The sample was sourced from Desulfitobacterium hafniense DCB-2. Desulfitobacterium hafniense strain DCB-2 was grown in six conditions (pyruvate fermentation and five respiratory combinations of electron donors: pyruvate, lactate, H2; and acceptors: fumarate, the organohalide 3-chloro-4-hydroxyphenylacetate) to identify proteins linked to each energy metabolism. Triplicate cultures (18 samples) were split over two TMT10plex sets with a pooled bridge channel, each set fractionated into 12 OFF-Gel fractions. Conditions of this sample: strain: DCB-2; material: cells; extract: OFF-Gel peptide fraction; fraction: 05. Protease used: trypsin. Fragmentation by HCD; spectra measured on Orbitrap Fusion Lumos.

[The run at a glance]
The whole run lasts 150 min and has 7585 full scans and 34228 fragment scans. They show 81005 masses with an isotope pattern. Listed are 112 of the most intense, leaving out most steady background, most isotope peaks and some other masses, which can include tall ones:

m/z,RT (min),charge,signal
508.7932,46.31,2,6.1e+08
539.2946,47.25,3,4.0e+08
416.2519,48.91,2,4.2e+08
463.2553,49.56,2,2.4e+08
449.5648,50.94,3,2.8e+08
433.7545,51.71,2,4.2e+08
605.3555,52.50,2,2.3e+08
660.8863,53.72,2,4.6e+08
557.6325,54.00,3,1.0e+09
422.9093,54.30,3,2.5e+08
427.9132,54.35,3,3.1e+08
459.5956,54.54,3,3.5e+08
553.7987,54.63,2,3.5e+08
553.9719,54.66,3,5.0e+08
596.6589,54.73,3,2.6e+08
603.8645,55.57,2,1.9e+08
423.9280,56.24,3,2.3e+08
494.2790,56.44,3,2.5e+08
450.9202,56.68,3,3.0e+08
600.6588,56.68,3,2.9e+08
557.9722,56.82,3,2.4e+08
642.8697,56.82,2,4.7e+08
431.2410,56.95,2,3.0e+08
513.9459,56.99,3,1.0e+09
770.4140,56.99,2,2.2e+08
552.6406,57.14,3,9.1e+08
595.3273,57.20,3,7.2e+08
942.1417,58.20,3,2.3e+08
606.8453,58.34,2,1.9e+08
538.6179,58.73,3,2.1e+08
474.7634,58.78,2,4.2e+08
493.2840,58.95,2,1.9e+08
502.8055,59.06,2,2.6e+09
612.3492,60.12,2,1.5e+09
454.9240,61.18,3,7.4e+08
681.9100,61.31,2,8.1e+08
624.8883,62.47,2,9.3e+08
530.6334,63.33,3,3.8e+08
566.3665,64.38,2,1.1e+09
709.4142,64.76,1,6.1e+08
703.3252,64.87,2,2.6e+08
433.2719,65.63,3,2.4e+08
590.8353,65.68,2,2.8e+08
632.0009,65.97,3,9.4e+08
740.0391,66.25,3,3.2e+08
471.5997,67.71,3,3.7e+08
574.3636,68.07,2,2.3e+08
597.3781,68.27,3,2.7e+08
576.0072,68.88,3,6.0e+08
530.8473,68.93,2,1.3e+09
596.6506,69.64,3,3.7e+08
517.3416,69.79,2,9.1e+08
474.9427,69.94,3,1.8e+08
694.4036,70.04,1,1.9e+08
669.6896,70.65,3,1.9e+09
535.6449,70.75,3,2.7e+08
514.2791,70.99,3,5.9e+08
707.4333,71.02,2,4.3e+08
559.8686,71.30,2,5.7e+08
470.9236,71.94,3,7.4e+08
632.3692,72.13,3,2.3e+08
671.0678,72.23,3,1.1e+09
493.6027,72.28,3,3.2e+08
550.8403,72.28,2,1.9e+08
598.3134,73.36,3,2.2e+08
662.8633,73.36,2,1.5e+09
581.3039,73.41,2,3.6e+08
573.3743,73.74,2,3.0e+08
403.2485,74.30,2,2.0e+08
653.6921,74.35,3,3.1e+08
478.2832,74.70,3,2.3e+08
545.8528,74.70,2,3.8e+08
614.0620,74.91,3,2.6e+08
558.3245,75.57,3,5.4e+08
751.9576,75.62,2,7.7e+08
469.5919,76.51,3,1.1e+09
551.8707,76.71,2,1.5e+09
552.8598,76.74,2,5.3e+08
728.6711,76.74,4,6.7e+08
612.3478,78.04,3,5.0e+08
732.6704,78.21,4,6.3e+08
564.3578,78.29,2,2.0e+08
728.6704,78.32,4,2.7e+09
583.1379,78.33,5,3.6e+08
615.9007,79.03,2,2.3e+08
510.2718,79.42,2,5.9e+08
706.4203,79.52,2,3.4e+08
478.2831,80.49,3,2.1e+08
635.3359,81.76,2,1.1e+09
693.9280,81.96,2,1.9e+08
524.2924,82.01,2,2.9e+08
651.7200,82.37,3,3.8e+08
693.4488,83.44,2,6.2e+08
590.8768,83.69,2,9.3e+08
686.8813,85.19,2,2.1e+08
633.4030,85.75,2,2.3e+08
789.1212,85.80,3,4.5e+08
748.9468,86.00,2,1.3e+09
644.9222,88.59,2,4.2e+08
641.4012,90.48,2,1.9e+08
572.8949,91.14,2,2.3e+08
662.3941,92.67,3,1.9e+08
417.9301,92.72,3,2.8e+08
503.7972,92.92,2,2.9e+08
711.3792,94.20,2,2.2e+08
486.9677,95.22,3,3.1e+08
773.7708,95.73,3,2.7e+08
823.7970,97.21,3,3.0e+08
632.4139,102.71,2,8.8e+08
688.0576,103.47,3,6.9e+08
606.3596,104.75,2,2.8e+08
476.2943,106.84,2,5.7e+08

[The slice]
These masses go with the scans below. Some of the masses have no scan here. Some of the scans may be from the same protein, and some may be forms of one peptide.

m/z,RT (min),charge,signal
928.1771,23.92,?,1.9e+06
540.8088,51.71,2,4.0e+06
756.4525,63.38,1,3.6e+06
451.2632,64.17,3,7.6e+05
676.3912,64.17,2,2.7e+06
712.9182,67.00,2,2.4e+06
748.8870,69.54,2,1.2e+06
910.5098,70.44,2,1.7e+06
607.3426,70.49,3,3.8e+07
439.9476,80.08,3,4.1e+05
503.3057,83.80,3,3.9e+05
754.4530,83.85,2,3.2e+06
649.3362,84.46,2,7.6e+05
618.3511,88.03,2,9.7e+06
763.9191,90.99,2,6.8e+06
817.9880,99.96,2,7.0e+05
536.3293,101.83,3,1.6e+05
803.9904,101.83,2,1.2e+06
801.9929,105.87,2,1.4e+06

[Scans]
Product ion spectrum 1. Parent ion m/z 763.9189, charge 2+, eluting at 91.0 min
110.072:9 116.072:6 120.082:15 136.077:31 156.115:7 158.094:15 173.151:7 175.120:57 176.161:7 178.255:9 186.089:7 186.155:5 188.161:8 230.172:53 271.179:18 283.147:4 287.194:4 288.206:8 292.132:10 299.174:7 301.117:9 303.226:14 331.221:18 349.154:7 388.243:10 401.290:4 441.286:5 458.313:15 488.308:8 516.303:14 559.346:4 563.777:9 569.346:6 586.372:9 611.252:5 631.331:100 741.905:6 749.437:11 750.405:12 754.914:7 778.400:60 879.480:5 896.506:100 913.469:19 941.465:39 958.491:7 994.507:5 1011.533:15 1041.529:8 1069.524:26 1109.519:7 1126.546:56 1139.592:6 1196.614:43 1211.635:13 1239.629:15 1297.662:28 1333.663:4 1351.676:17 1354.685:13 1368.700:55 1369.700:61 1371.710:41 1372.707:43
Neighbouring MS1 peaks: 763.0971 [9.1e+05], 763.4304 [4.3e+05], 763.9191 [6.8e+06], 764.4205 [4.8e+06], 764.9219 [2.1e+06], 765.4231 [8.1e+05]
Peak assignments:
m/z 120.082: immonium F
m/z 136.077: immonium Y
m/z 158.094: y1-17
m/z 175.120: y1
m/z 186.089: internal GQ
m/z 230.172: whole tag
m/z 271.179: y2-17
m/z 288.206: y2
m/z 292.132: internal YQ
m/z 299.174: internal QGL
m/z 301.117: internal GQD
m/z 303.226: a1
m/z 331.221: b1
m/z 349.154: internal YQG
m/z 388.243: b2
m/z 401.290: y3
m/z 441.286: y4-17
m/z 458.313: y4
m/z 488.308: a3
m/z 516.303: b3
m/z 569.346: y5-17
m/z 586.372: y5
m/z 631.331: b4
m/z 749.437: y6
m/z 750.405: a5
m/z 754.914: prec-18^2
m/z 778.400: b5
m/z 879.480: y7-17
m/z 896.506: y7
m/z 913.469: a6
m/z 941.465: b6
m/z 994.507: y8-17
m/z 1011.533: y8
m/z 1041.529: a7
m/z 1069.524: b7
m/z 1109.519: b8-17
m/z 1126.546: b8
m/z 1139.592: y9
m/z 1196.614: y10
m/z 1211.635: a9
m/z 1239.629: b9
Top hit: (+229.16)-TGQDFYQGLLR
Certainty: 99%
Source protein: Ribonucleoside-diphosphate reductase (Dhaf_0267, B8G0R6)

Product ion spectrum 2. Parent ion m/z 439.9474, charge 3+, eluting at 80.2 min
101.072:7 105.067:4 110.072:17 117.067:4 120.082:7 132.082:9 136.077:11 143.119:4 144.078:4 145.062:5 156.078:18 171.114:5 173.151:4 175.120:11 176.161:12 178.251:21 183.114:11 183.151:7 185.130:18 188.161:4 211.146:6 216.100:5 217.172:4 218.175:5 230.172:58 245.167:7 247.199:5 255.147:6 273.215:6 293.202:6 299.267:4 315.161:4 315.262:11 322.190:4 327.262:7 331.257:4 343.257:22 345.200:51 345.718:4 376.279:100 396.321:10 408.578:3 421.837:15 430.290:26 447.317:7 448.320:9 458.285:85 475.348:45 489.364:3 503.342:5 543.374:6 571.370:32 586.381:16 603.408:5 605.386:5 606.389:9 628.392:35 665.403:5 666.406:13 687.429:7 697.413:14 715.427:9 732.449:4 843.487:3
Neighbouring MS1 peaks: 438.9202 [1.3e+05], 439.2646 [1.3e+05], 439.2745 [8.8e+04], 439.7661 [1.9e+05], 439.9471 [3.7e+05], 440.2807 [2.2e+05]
Peak assignments:
m/z 101.072: immonium Q
m/z 117.067: internal GS-28
m/z 143.119: internal LG-28
m/z 145.062: internal GS
m/z 171.114: internal LG
m/z 216.100: internal SQ
m/z 230.172: whole tag
m/z 345.200: b1
m/z 376.279: y1
m/z 430.290: a2
m/z 458.285: b2
m/z 475.348: y2
m/z 543.374: a3
m/z 571.370: b3
m/z 586.381: y3-17
m/z 603.408: y3
m/z 628.392: b4
m/z 687.429: a5
m/z 697.413: b5-18
m/z 715.427: b5
m/z 843.487: b6
Top hit: (+229.16)-DLLGSQVK(+229.16)
Certainty: 99%
Source protein: Ribonucleoside-diphosphate reductase (Dhaf_0267, B8G0R6)

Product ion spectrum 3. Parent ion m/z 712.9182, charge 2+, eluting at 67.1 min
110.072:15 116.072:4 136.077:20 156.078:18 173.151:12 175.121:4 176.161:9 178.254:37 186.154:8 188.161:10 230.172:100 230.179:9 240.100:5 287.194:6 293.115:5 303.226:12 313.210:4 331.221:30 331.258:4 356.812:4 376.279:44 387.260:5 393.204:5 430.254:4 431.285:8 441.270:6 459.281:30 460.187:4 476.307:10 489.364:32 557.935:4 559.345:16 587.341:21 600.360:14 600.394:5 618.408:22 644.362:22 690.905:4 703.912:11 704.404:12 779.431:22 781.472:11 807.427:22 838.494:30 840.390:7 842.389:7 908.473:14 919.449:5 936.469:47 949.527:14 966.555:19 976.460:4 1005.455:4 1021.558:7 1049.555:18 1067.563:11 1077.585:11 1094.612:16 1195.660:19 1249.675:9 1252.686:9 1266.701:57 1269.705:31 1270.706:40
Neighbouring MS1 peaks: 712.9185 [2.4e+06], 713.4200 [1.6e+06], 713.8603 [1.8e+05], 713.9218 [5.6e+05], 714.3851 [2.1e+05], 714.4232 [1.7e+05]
Peak assignments:
m/z 136.077: immonium Y
m/z 230.172: whole tag
m/z 293.115: internal YE
m/z 303.226: a1
m/z 331.221: b1
m/z 376.279: y1
m/z 431.285: a2
m/z 441.270: b2-18
m/z 459.281: b2
m/z 489.364: y2
m/z 559.345: a3
m/z 587.341: b3
m/z 600.394: y3-18
m/z 618.408: y3
m/z 644.362: b4
m/z 703.912: prec-18^2
m/z 704.404: prec-17^2
m/z 779.431: a5
m/z 781.472: y4
m/z 807.427: b5
m/z 838.494: y5
m/z 908.473: a6
m/z 919.449: b6-17
m/z 936.469: b6
m/z 949.527: y6-17
m/z 966.555: y6
m/z 1021.558: a7
m/z 1049.555: b7
m/z 1077.585: y7-17
m/z 1094.612: y7
Top hit: (+229.16)-TQQGYELK(+229.16)
Certainty: 99%
Source protein: Ribonucleoside-diphosphate reductase (Dhaf_0267, B8G0R6)

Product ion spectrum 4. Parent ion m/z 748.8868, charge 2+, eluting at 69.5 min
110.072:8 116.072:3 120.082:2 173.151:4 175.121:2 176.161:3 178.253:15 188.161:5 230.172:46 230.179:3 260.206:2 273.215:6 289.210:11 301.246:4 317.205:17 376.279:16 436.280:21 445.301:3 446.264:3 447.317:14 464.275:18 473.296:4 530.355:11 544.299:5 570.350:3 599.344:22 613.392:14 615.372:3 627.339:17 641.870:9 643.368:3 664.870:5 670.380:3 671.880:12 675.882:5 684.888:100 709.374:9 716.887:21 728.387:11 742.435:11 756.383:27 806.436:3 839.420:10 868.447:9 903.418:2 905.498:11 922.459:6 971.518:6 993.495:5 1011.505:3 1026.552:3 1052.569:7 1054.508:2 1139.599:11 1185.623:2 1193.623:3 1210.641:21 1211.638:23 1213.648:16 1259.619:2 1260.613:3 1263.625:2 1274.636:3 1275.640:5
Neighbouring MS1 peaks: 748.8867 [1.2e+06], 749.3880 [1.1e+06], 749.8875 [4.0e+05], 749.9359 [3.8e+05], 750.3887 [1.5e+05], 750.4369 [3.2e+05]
Peak assignments:
m/z 120.082: immonium F
m/z 230.172: whole tag
m/z 289.210: a1
m/z 317.205: b1
m/z 376.279: y1
m/z 436.280: a2
m/z 446.264: b2-18
m/z 447.317: y2
m/z 464.275: b2
m/z 530.355: y3-64
m/z 599.344: a3
m/z 627.339: b3
m/z 716.887: prec-64^2
m/z 728.387: a4
m/z 756.383: b4
m/z 806.436: y5-64
m/z 839.420: b5-64
m/z 903.418: b5
Top hit: (+229.16)-SFYEM(+15.99)M(+15.99)AK(+229.16)
Certainty: 99%
Source protein: Ribonucleoside-diphosphate reductase (Dhaf_0267, B8G0R6)

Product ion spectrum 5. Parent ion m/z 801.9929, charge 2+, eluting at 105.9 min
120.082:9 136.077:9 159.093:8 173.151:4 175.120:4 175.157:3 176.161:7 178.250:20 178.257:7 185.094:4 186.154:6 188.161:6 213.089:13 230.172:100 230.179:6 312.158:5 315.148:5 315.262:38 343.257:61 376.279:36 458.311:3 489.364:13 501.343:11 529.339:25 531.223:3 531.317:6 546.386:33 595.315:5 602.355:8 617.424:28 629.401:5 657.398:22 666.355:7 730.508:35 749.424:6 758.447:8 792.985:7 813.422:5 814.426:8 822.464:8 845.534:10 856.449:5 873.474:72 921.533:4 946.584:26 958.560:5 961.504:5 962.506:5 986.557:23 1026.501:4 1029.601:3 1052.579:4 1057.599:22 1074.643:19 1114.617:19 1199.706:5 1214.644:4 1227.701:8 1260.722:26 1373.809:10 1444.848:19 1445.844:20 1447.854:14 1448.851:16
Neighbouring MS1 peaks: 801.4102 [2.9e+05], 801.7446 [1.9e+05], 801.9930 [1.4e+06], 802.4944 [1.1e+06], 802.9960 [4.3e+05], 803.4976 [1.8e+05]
Peak assignments:
m/z 159.093: immonium W
m/z 230.172: whole tag
m/z 315.148: internal WQ
m/z 315.262: a1
m/z 343.257: b1
m/z 376.279: y1
m/z 489.364: y2
m/z 501.343: a2
m/z 529.339: b2
m/z 531.223: internal WQTD
m/z 546.386: y3
m/z 617.424: y4
m/z 629.401: a3
m/z 657.398: b3
m/z 730.508: y5
m/z 758.447: b4
m/z 792.985: prec-18^2
m/z 845.534: y6
m/z 856.449: b5-17
m/z 873.474: b5
m/z 946.584: y7
m/z 958.560: a6
m/z 986.557: b6
m/z 1029.601: a7
m/z 1057.599: b7
m/z 1074.643: y8
m/z 1114.617: b8
m/z 1199.706: a9
m/z 1227.701: b9
m/z 1260.722: y9
Top hit: (+229.16)-LWQTDLAGLK(+229.16)
Certainty: 99%
Source protein: Ribonucleoside-diphosphate reductase (Dhaf_0267, B8G0R6)
Probable second peptide in the scan: (+229.16)-M(+15.99)AFAFPDVYEVGM(+15.99)SHLGLR (3+, m/z 801.08): y1 175.120, y4 458.311, b3 595.315, b4 666.355, b5 813.422

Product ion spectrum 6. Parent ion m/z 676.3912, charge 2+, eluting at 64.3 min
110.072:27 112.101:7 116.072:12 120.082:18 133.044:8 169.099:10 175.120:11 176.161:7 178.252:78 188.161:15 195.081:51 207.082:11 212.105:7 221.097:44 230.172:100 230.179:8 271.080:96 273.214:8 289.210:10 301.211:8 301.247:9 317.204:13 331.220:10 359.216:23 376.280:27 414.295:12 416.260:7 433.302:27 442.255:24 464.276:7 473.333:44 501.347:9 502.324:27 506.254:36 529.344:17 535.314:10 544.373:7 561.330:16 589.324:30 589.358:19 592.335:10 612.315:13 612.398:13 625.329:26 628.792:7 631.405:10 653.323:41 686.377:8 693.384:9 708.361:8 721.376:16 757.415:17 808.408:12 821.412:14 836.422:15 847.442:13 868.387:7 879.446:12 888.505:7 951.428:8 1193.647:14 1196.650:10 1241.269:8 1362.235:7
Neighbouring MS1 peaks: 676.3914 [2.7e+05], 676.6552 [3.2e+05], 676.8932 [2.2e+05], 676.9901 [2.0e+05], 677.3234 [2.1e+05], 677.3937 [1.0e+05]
Peak assignments:
m/z 120.082: immonium F
m/z 230.172: whole tag
m/z 289.210: a1
m/z 317.204: b1
m/z 376.280: y1
m/z 464.276: b2
m/z 473.333: y2
m/z 544.373: y3
m/z 592.335: b3
m/z 631.405: y4
m/z 693.384: a4
m/z 721.376: b4
m/z 808.408: b5
m/z 879.446: b6
m/z 888.505: y6
Top hit: (+229.16)-SFQESAPK(+229.16)
Certainty: 99%
Source protein: Ribonucleoside-diphosphate reductase (Dhaf_0267, B8G0R6)

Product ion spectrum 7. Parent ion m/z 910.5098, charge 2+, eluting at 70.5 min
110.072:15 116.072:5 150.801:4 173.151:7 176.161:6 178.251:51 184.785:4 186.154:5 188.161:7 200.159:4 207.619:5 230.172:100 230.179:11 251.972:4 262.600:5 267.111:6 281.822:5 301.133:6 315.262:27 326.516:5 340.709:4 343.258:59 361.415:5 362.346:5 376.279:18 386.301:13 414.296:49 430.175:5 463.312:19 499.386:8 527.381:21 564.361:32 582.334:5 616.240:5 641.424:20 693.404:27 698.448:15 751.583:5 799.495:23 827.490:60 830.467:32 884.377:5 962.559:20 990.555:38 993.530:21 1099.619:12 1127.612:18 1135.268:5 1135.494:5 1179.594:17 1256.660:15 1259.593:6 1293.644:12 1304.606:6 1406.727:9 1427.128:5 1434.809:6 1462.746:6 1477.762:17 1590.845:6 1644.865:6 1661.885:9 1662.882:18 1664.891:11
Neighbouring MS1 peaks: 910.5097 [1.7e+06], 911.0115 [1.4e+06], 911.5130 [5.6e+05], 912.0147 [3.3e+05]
Peak assignments:
m/z 110.072: immonium H
m/z 230.172: whole tag
m/z 267.111: internal HE
m/z 301.133: internal YH
m/z 315.262: a1
m/z 343.258: b1
m/z 376.279: y1
m/z 386.301: a2
m/z 414.296: b2
m/z 430.175: internal EYH
m/z 463.312: y2
m/z 499.386: a3
m/z 527.381: b3
m/z 564.361: y3
m/z 641.424: b4
m/z 693.404: y4
m/z 698.448: b5
m/z 799.495: a6
m/z 827.490: b6
m/z 830.467: y5
m/z 962.559: a7
m/z 990.555: b7
m/z 993.530: y6
m/z 1099.619: a8
m/z 1127.612: b8
m/z 1179.594: y8
m/z 1256.660: b9
m/z 1293.644: y9
m/z 1406.727: y10
m/z 1477.762: y11
Top hit: (+229.16)-LALNGEYHETSK(+229.16)
Certainty: 99%
Source protein: Ribonucleoside-diphosphate reductase (Dhaf_0267, B8G0R6)

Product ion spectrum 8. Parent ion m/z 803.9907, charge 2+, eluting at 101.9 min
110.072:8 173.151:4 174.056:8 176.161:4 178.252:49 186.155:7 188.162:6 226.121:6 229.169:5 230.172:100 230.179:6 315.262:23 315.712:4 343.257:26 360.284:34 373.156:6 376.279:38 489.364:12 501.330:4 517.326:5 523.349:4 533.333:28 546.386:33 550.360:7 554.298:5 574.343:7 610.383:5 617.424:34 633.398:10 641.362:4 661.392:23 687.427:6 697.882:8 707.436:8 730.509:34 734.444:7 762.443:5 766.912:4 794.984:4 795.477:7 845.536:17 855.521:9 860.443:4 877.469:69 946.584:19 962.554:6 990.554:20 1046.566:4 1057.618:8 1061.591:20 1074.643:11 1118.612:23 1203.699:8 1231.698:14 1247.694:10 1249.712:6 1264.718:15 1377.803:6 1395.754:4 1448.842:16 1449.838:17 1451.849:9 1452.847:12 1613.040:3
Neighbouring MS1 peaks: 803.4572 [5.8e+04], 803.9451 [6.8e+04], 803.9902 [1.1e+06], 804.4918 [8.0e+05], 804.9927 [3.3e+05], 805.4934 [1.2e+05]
Against scan 5, the neutral mass is about 4.00 Da heavier. Shared peaks include scan 5's y1, y2, y3, y4, y5, y6, y7 and y8. Shifted by that mass: that scan's b2 to 533.333, b3 to 661.392, b4 to 762.443, b5 to 877.469, b6 to 990.554.
Peak assignments:
m/z 230.172: whole tag
m/z 315.262: a1
m/z 343.257: b1
m/z 376.279: y1
m/z 489.364: y2
m/z 533.333: b2
m/z 546.386: y3
m/z 617.424: y4
m/z 633.398: a3
m/z 661.392: b3
m/z 730.509: y5
m/z 734.444: a4
m/z 762.443: b4
m/z 794.984: prec-18^2
m/z 795.477: prec-17^2
m/z 845.536: y6
m/z 860.443: b5-17
m/z 877.469: b5
m/z 946.584: y7
m/z 962.554: a6
m/z 990.554: b6
m/z 1057.618: y8-17
m/z 1061.591: b7
m/z 1074.643: y8
m/z 1118.612: b8
m/z 1203.699: a9
m/z 1231.698: b9
m/z 1247.694: y9-17
m/z 1264.718: y9
Top hit: (+229.16)-LW(+3.99)QTDLAGLK(+229.16)
Certainty: 90%
Source protein: Ribonucleoside-diphosphate reductase (Dhaf_0267, B8G0R6)

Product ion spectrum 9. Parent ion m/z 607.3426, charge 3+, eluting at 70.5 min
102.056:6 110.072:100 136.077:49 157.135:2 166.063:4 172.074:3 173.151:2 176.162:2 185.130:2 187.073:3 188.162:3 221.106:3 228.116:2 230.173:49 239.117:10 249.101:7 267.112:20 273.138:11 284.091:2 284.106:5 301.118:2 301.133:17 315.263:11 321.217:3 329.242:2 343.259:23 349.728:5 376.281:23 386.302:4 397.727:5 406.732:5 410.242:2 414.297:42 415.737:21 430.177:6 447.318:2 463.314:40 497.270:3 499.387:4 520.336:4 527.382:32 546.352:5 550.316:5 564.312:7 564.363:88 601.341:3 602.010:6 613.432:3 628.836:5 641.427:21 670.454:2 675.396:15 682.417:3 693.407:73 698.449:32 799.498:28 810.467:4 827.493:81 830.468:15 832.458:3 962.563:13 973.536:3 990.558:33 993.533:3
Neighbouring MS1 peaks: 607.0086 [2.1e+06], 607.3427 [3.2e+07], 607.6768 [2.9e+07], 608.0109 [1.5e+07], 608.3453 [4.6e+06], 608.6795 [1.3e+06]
Same neutral mass as scan 7, in a different charge state and at about the same time. Recurring here: scan 7's b6, b7, y1, y2, y3, y4, y5 and y6.
Peak assignments:
m/z 102.056: immonium E
m/z 110.072: immonium H
m/z 136.077: immonium Y
m/z 157.135: internal AL-28
m/z 172.074: internal NG
m/z 185.130: internal AL
m/z 187.073: internal GE
m/z 230.173: whole tag
m/z 239.117: internal HE-28
m/z 249.101: internal HE-18
m/z 267.112: internal HE
m/z 273.138: internal YH-28
m/z 301.118: internal NGE
m/z 301.133: internal YH
m/z 315.263: a1
m/z 343.259: b1
m/z 376.281: y1
m/z 386.302: a2
m/z 406.732: y5-18^2
m/z 414.297: b2
m/z 415.737: y5^2
m/z 430.177: internal EYH
m/z 463.314: y2
m/z 497.270: y6^2
m/z 499.387: a3
m/z 527.382: b3
m/z 546.352: y3-18
m/z 564.312: b8^2
m/z 564.363: y3
m/z 601.341: prec-18^3
m/z 613.432: a4
m/z 628.836: b9^2
m/z 641.427: b4
m/z 670.454: a5
m/z 675.396: y4-18
m/z 693.407: y4
m/z 698.449: b5
m/z 799.498: a6
m/z 810.467: b6-17
m/z 827.493: b6
m/z 830.468: y5
m/z 962.563: a7
m/z 973.536: b7-17
m/z 990.558: b7
m/z 993.533: y6
Top hit: (+229.16)-LALNGEYHETSK(+229.16)
Certainty: 99%
Source protein: Ribonucleoside-diphosphate reductase (Dhaf_0267, B8G0R6)

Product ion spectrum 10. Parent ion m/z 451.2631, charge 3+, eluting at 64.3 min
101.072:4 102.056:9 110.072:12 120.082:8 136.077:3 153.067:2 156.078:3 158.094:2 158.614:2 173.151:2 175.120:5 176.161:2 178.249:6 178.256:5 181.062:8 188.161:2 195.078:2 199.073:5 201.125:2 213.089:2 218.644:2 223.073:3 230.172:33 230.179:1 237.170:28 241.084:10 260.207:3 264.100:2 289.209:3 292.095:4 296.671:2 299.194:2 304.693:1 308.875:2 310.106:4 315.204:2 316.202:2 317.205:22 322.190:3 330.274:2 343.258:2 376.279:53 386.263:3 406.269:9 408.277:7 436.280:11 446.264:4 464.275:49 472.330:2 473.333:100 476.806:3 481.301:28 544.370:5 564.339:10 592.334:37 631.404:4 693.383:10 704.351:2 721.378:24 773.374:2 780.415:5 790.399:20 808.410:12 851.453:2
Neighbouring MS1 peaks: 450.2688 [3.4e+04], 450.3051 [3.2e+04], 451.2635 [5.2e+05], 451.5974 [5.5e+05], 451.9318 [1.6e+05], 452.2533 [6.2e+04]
Same neutral mass as scan 6, at another charge and at about the same time. Shared peaks include that scan's b2, b3, b4, b5, y1, y2, y3 and y4.
Peak assignments:
m/z 101.072: immonium Q
m/z 102.056: immonium E
m/z 120.082: immonium F
m/z 230.172: whole tag
m/z 237.170: y2^2
m/z 289.209: a1
m/z 316.202: y4^2
m/z 317.205: b1
m/z 376.279: y1
m/z 436.280: a2
m/z 446.264: b2-18
m/z 464.275: b2
m/z 473.333: y2
m/z 544.370: y3
m/z 564.339: a3
m/z 592.334: b3
m/z 631.404: y4
m/z 693.383: a4
m/z 704.351: b4-17
m/z 721.378: b4
m/z 780.415: a5
m/z 790.399: b5-18
m/z 808.410: b5
Top hit: (+229.16)-SFQESAPK(+229.16)
Certainty: 99%
Source protein: Ribonucleoside-diphosphate reductase (Dhaf_0267, B8G0R6)

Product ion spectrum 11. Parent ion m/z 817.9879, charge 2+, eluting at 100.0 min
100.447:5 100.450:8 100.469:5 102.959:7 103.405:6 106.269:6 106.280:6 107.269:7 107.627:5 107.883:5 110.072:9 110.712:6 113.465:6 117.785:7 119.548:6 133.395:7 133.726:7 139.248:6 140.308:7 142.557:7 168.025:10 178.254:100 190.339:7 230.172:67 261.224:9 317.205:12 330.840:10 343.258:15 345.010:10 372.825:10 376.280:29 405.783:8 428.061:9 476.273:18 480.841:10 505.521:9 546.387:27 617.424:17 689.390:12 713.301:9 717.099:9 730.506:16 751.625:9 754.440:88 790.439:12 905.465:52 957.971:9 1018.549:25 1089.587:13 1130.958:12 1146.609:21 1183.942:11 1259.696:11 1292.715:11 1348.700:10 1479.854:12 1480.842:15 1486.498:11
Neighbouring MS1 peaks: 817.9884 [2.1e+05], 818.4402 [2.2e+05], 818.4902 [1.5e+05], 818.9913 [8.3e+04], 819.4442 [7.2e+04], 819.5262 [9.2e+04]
Compared with scan 5, the neutral mass is about 31.99 Da heavier. The peaks in common include that scan's b1, y1, y3, y4 and y5. Moved by the same mass: scan 5's b3 to 689.390, b4 to 790.439, b5 to 905.465, b6 to 1018.549, b7 to 1089.587.
Peak assignments:
m/z 230.172: whole tag
m/z 343.258: b1
m/z 376.280: y1
m/z 546.387: y3
m/z 617.424: y4
m/z 689.390: b3
m/z 730.506: y5
m/z 790.439: b4
m/z 905.465: b5
m/z 1018.549: b6
m/z 1089.587: b7
m/z 1146.609: b8
m/z 1259.696: b9
m/z 1292.715: y9
Top hit: (+229.16)-LW(+31.99)QTDLAGLK(+229.16)
Certainty: 90%
Source protein: Ribonucleoside-diphosphate reductase (Dhaf_0267, B8G0R6)

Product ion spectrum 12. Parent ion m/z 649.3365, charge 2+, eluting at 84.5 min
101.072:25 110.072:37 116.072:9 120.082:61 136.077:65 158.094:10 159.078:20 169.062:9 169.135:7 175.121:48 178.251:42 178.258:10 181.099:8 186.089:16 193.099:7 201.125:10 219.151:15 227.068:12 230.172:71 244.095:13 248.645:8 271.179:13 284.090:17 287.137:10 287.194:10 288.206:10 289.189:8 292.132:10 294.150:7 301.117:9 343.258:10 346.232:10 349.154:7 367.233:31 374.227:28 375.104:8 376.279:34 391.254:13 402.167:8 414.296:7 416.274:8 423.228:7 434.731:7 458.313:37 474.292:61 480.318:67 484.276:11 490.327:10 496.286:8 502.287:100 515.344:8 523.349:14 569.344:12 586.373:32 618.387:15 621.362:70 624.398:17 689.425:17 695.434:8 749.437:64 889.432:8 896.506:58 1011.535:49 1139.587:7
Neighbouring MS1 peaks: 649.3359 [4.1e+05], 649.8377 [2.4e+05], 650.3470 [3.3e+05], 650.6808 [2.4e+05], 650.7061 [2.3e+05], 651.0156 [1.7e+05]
Against scan 1, the neutral mass is about 229.16 Da lighter. Recurring here: that scan's y1, y2, y4, y5, y6, y7, y8 and y9. Shifted by that mass: scan 1's b2 to 159.078, b3 to 287.137, b4 to 402.167.
Peak assignments:
m/z 101.072: immonium Q
m/z 120.082: immonium F
m/z 136.077: immonium Y
m/z 158.094: y1-17
m/z 159.078: b2
m/z 175.121: y1
m/z 271.179: y2-17
m/z 287.137: b3
m/z 288.206: y2
m/z 301.117: internal GQD
m/z 349.154: internal YQG
m/z 402.167: b4
m/z 458.313: y4
m/z 569.344: y5-17
m/z 586.373: y5
m/z 749.437: y6
m/z 896.506: y7
m/z 1011.535: y8
m/z 1139.587: y9
Top hit: TGQDFYQGLLR
Certainty: 99%
Source protein: Ribonucleoside-diphosphate reductase (Dhaf_0267, B8G0R6)

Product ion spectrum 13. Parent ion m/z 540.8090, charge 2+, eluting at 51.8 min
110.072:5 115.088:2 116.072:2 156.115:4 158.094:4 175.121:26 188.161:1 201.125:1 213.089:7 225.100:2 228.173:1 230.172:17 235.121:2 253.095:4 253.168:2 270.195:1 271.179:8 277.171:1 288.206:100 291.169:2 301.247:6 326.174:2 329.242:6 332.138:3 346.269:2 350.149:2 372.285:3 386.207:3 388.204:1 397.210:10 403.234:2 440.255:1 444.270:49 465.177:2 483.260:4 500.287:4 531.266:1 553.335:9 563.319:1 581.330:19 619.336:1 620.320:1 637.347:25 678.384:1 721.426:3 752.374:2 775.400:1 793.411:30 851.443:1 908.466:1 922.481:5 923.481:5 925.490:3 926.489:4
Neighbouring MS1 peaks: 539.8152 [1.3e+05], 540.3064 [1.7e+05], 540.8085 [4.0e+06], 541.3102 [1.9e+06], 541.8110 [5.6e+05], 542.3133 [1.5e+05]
Peak assignments:
m/z 110.072: immonium H
m/z 158.094: y1-17
m/z 175.121: y1
m/z 213.089: internal PD
m/z 225.100: internal DH-28
m/z 230.172: whole tag
m/z 235.121: internal HP
m/z 253.095: internal DH
m/z 270.195: y2-18
m/z 271.179: y2-17
m/z 288.206: y2
m/z 301.247: a1
m/z 326.174: internal PDI
m/z 329.242: b1
m/z 350.149: internal DHP
m/z 386.207: y3-17
m/z 388.204: b5-18^2
m/z 397.210: b5^2
m/z 403.234: y3
m/z 444.270: b2
m/z 465.177: internal DHPD
m/z 483.260: y4-17
m/z 500.287: y4
m/z 553.335: a3
m/z 563.319: b3-18
m/z 581.330: b3
m/z 619.336: y5-18
m/z 620.320: y5-17
m/z 637.347: y5
m/z 678.384: b4
m/z 752.374: y6
m/z 775.400: b5-18
m/z 793.411: b5
Top hit: (+229.16)-VDHPDIR
Certainty: 99%
Source protein: Ribonucleoside-diphosphate reductase (Dhaf_0267, B8G0R6)

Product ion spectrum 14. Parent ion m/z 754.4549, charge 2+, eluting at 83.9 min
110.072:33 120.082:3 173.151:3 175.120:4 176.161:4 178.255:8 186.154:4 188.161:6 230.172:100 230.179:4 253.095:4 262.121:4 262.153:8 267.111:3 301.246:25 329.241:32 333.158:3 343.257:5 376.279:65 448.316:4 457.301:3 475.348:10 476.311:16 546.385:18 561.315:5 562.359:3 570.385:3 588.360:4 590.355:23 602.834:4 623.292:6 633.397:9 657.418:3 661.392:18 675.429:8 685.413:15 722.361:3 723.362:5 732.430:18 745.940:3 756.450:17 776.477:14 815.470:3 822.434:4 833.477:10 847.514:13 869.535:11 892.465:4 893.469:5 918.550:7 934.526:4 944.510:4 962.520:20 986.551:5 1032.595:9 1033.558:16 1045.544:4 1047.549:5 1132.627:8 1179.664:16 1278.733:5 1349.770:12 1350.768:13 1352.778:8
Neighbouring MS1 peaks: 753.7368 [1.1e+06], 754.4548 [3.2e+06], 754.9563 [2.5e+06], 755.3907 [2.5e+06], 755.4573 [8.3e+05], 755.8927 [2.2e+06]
Peak assignments:
m/z 120.082: immonium F
m/z 230.172: whole tag
m/z 262.121: internal FN
m/z 301.246: a1
m/z 329.241: b1
m/z 333.158: internal FNA
m/z 376.279: y1
m/z 448.316: a2
m/z 475.348: y2
m/z 476.311: b2
m/z 546.385: y3
m/z 562.359: a3
m/z 590.355: b3
m/z 633.397: a4
m/z 657.418: y4-18
m/z 661.392: b4
m/z 675.429: y4
m/z 732.430: b5
m/z 745.940: prec-17^2
m/z 776.477: y5
m/z 815.470: b6-18
m/z 833.477: b6
m/z 847.514: y6
m/z 918.550: y7
m/z 934.526: a7
m/z 944.510: b7-18
m/z 962.520: b7
m/z 1032.595: y8
m/z 1033.558: b8
m/z 1132.627: b9
m/z 1179.664: y9
Top hit: (+229.16)-VFNAATEAVK(+229.16)
Certainty: 99%
Source protein: Ribonucleoside-diphosphate reductase (Dhaf_0267, B8G0R6)

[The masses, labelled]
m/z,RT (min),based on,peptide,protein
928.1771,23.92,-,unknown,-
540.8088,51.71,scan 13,(+229.16)-VDHPDIR,Ribonucleoside-diphosphate reductase (B8G0R6)
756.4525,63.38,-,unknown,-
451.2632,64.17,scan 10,(+229.16)-SFQESAPK(+229.16),Ribonucleoside-diphosphate reductase (B8G0R6)
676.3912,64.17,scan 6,(+229.16)-SFQESAPK(+229.16),Ribonucleoside-diphosphate reductase (B8G0R6)
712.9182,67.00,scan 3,(+229.16)-TQQGYELK(+229.16),Ribonucleoside-diphosphate reductase (B8G0R6)
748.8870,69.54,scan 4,(+229.16)-SFYEM(+15.99)M(+15.99)AK(+229.16),Ribonucleoside-diphosphate reductase (B8G0R6)
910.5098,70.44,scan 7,(+229.16)-LALNGEYHETSK(+229.16),Ribonucleoside-diphosphate reductase (B8G0R6)
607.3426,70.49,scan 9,(+229.16)-LALNGEYHETSK(+229.16),Ribonucleoside-diphosphate reductase (B8G0R6)
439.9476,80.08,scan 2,(+229.16)-DLLGSQVK(+229.16),Ribonucleoside-diphosphate reductase (B8G0R6)
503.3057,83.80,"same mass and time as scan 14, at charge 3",(+229.16)-VFNAATEAVK(+229.16),Ribonucleoside-diphosphate reductase (B8G0R6)
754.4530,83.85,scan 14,(+229.16)-VFNAATEAVK(+229.16),Ribonucleoside-diphosphate reductase (B8G0R6)
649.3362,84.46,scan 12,TGQDFYQGLLR,Ribonucleoside-diphosphate reductase (B8G0R6)
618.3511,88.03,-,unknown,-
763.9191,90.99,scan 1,(+229.16)-TGQDFYQGLLR,Ribonucleoside-diphosphate reductase (B8G0R6)
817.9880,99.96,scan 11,(+229.16)-LW(+31.99)QTDLAGLK(+229.16),Ribonucleoside-diphosphate reductase (B8G0R6)
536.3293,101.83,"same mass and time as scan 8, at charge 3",(+229.16)-LW(+3.99)QTDLAGLK(+229.16),Ribonucleoside-diphosphate reductase (B8G0R6)
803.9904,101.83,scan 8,(+229.16)-LW(+3.99)QTDLAGLK(+229.16),Ribonucleoside-diphosphate reductase (B8G0R6)
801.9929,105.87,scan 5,(+229.16)-LWQTDLAGLK(+229.16),Ribonucleoside-diphosphate reductase (B8G0R6)

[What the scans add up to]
- Scans 1, 2, 3, 4, 5, 6, 7, 8, 9, 10, 11, 12, 13 and 14: 9 peptides of Ribonucleoside-diphosphate reductase (Dhaf_0267, B8G0R6). These scans cover residues 2-9, 71-78, 160-169, 184-190, 302-321, 337-344, 488-498 and 519-528 of its 1153 residues.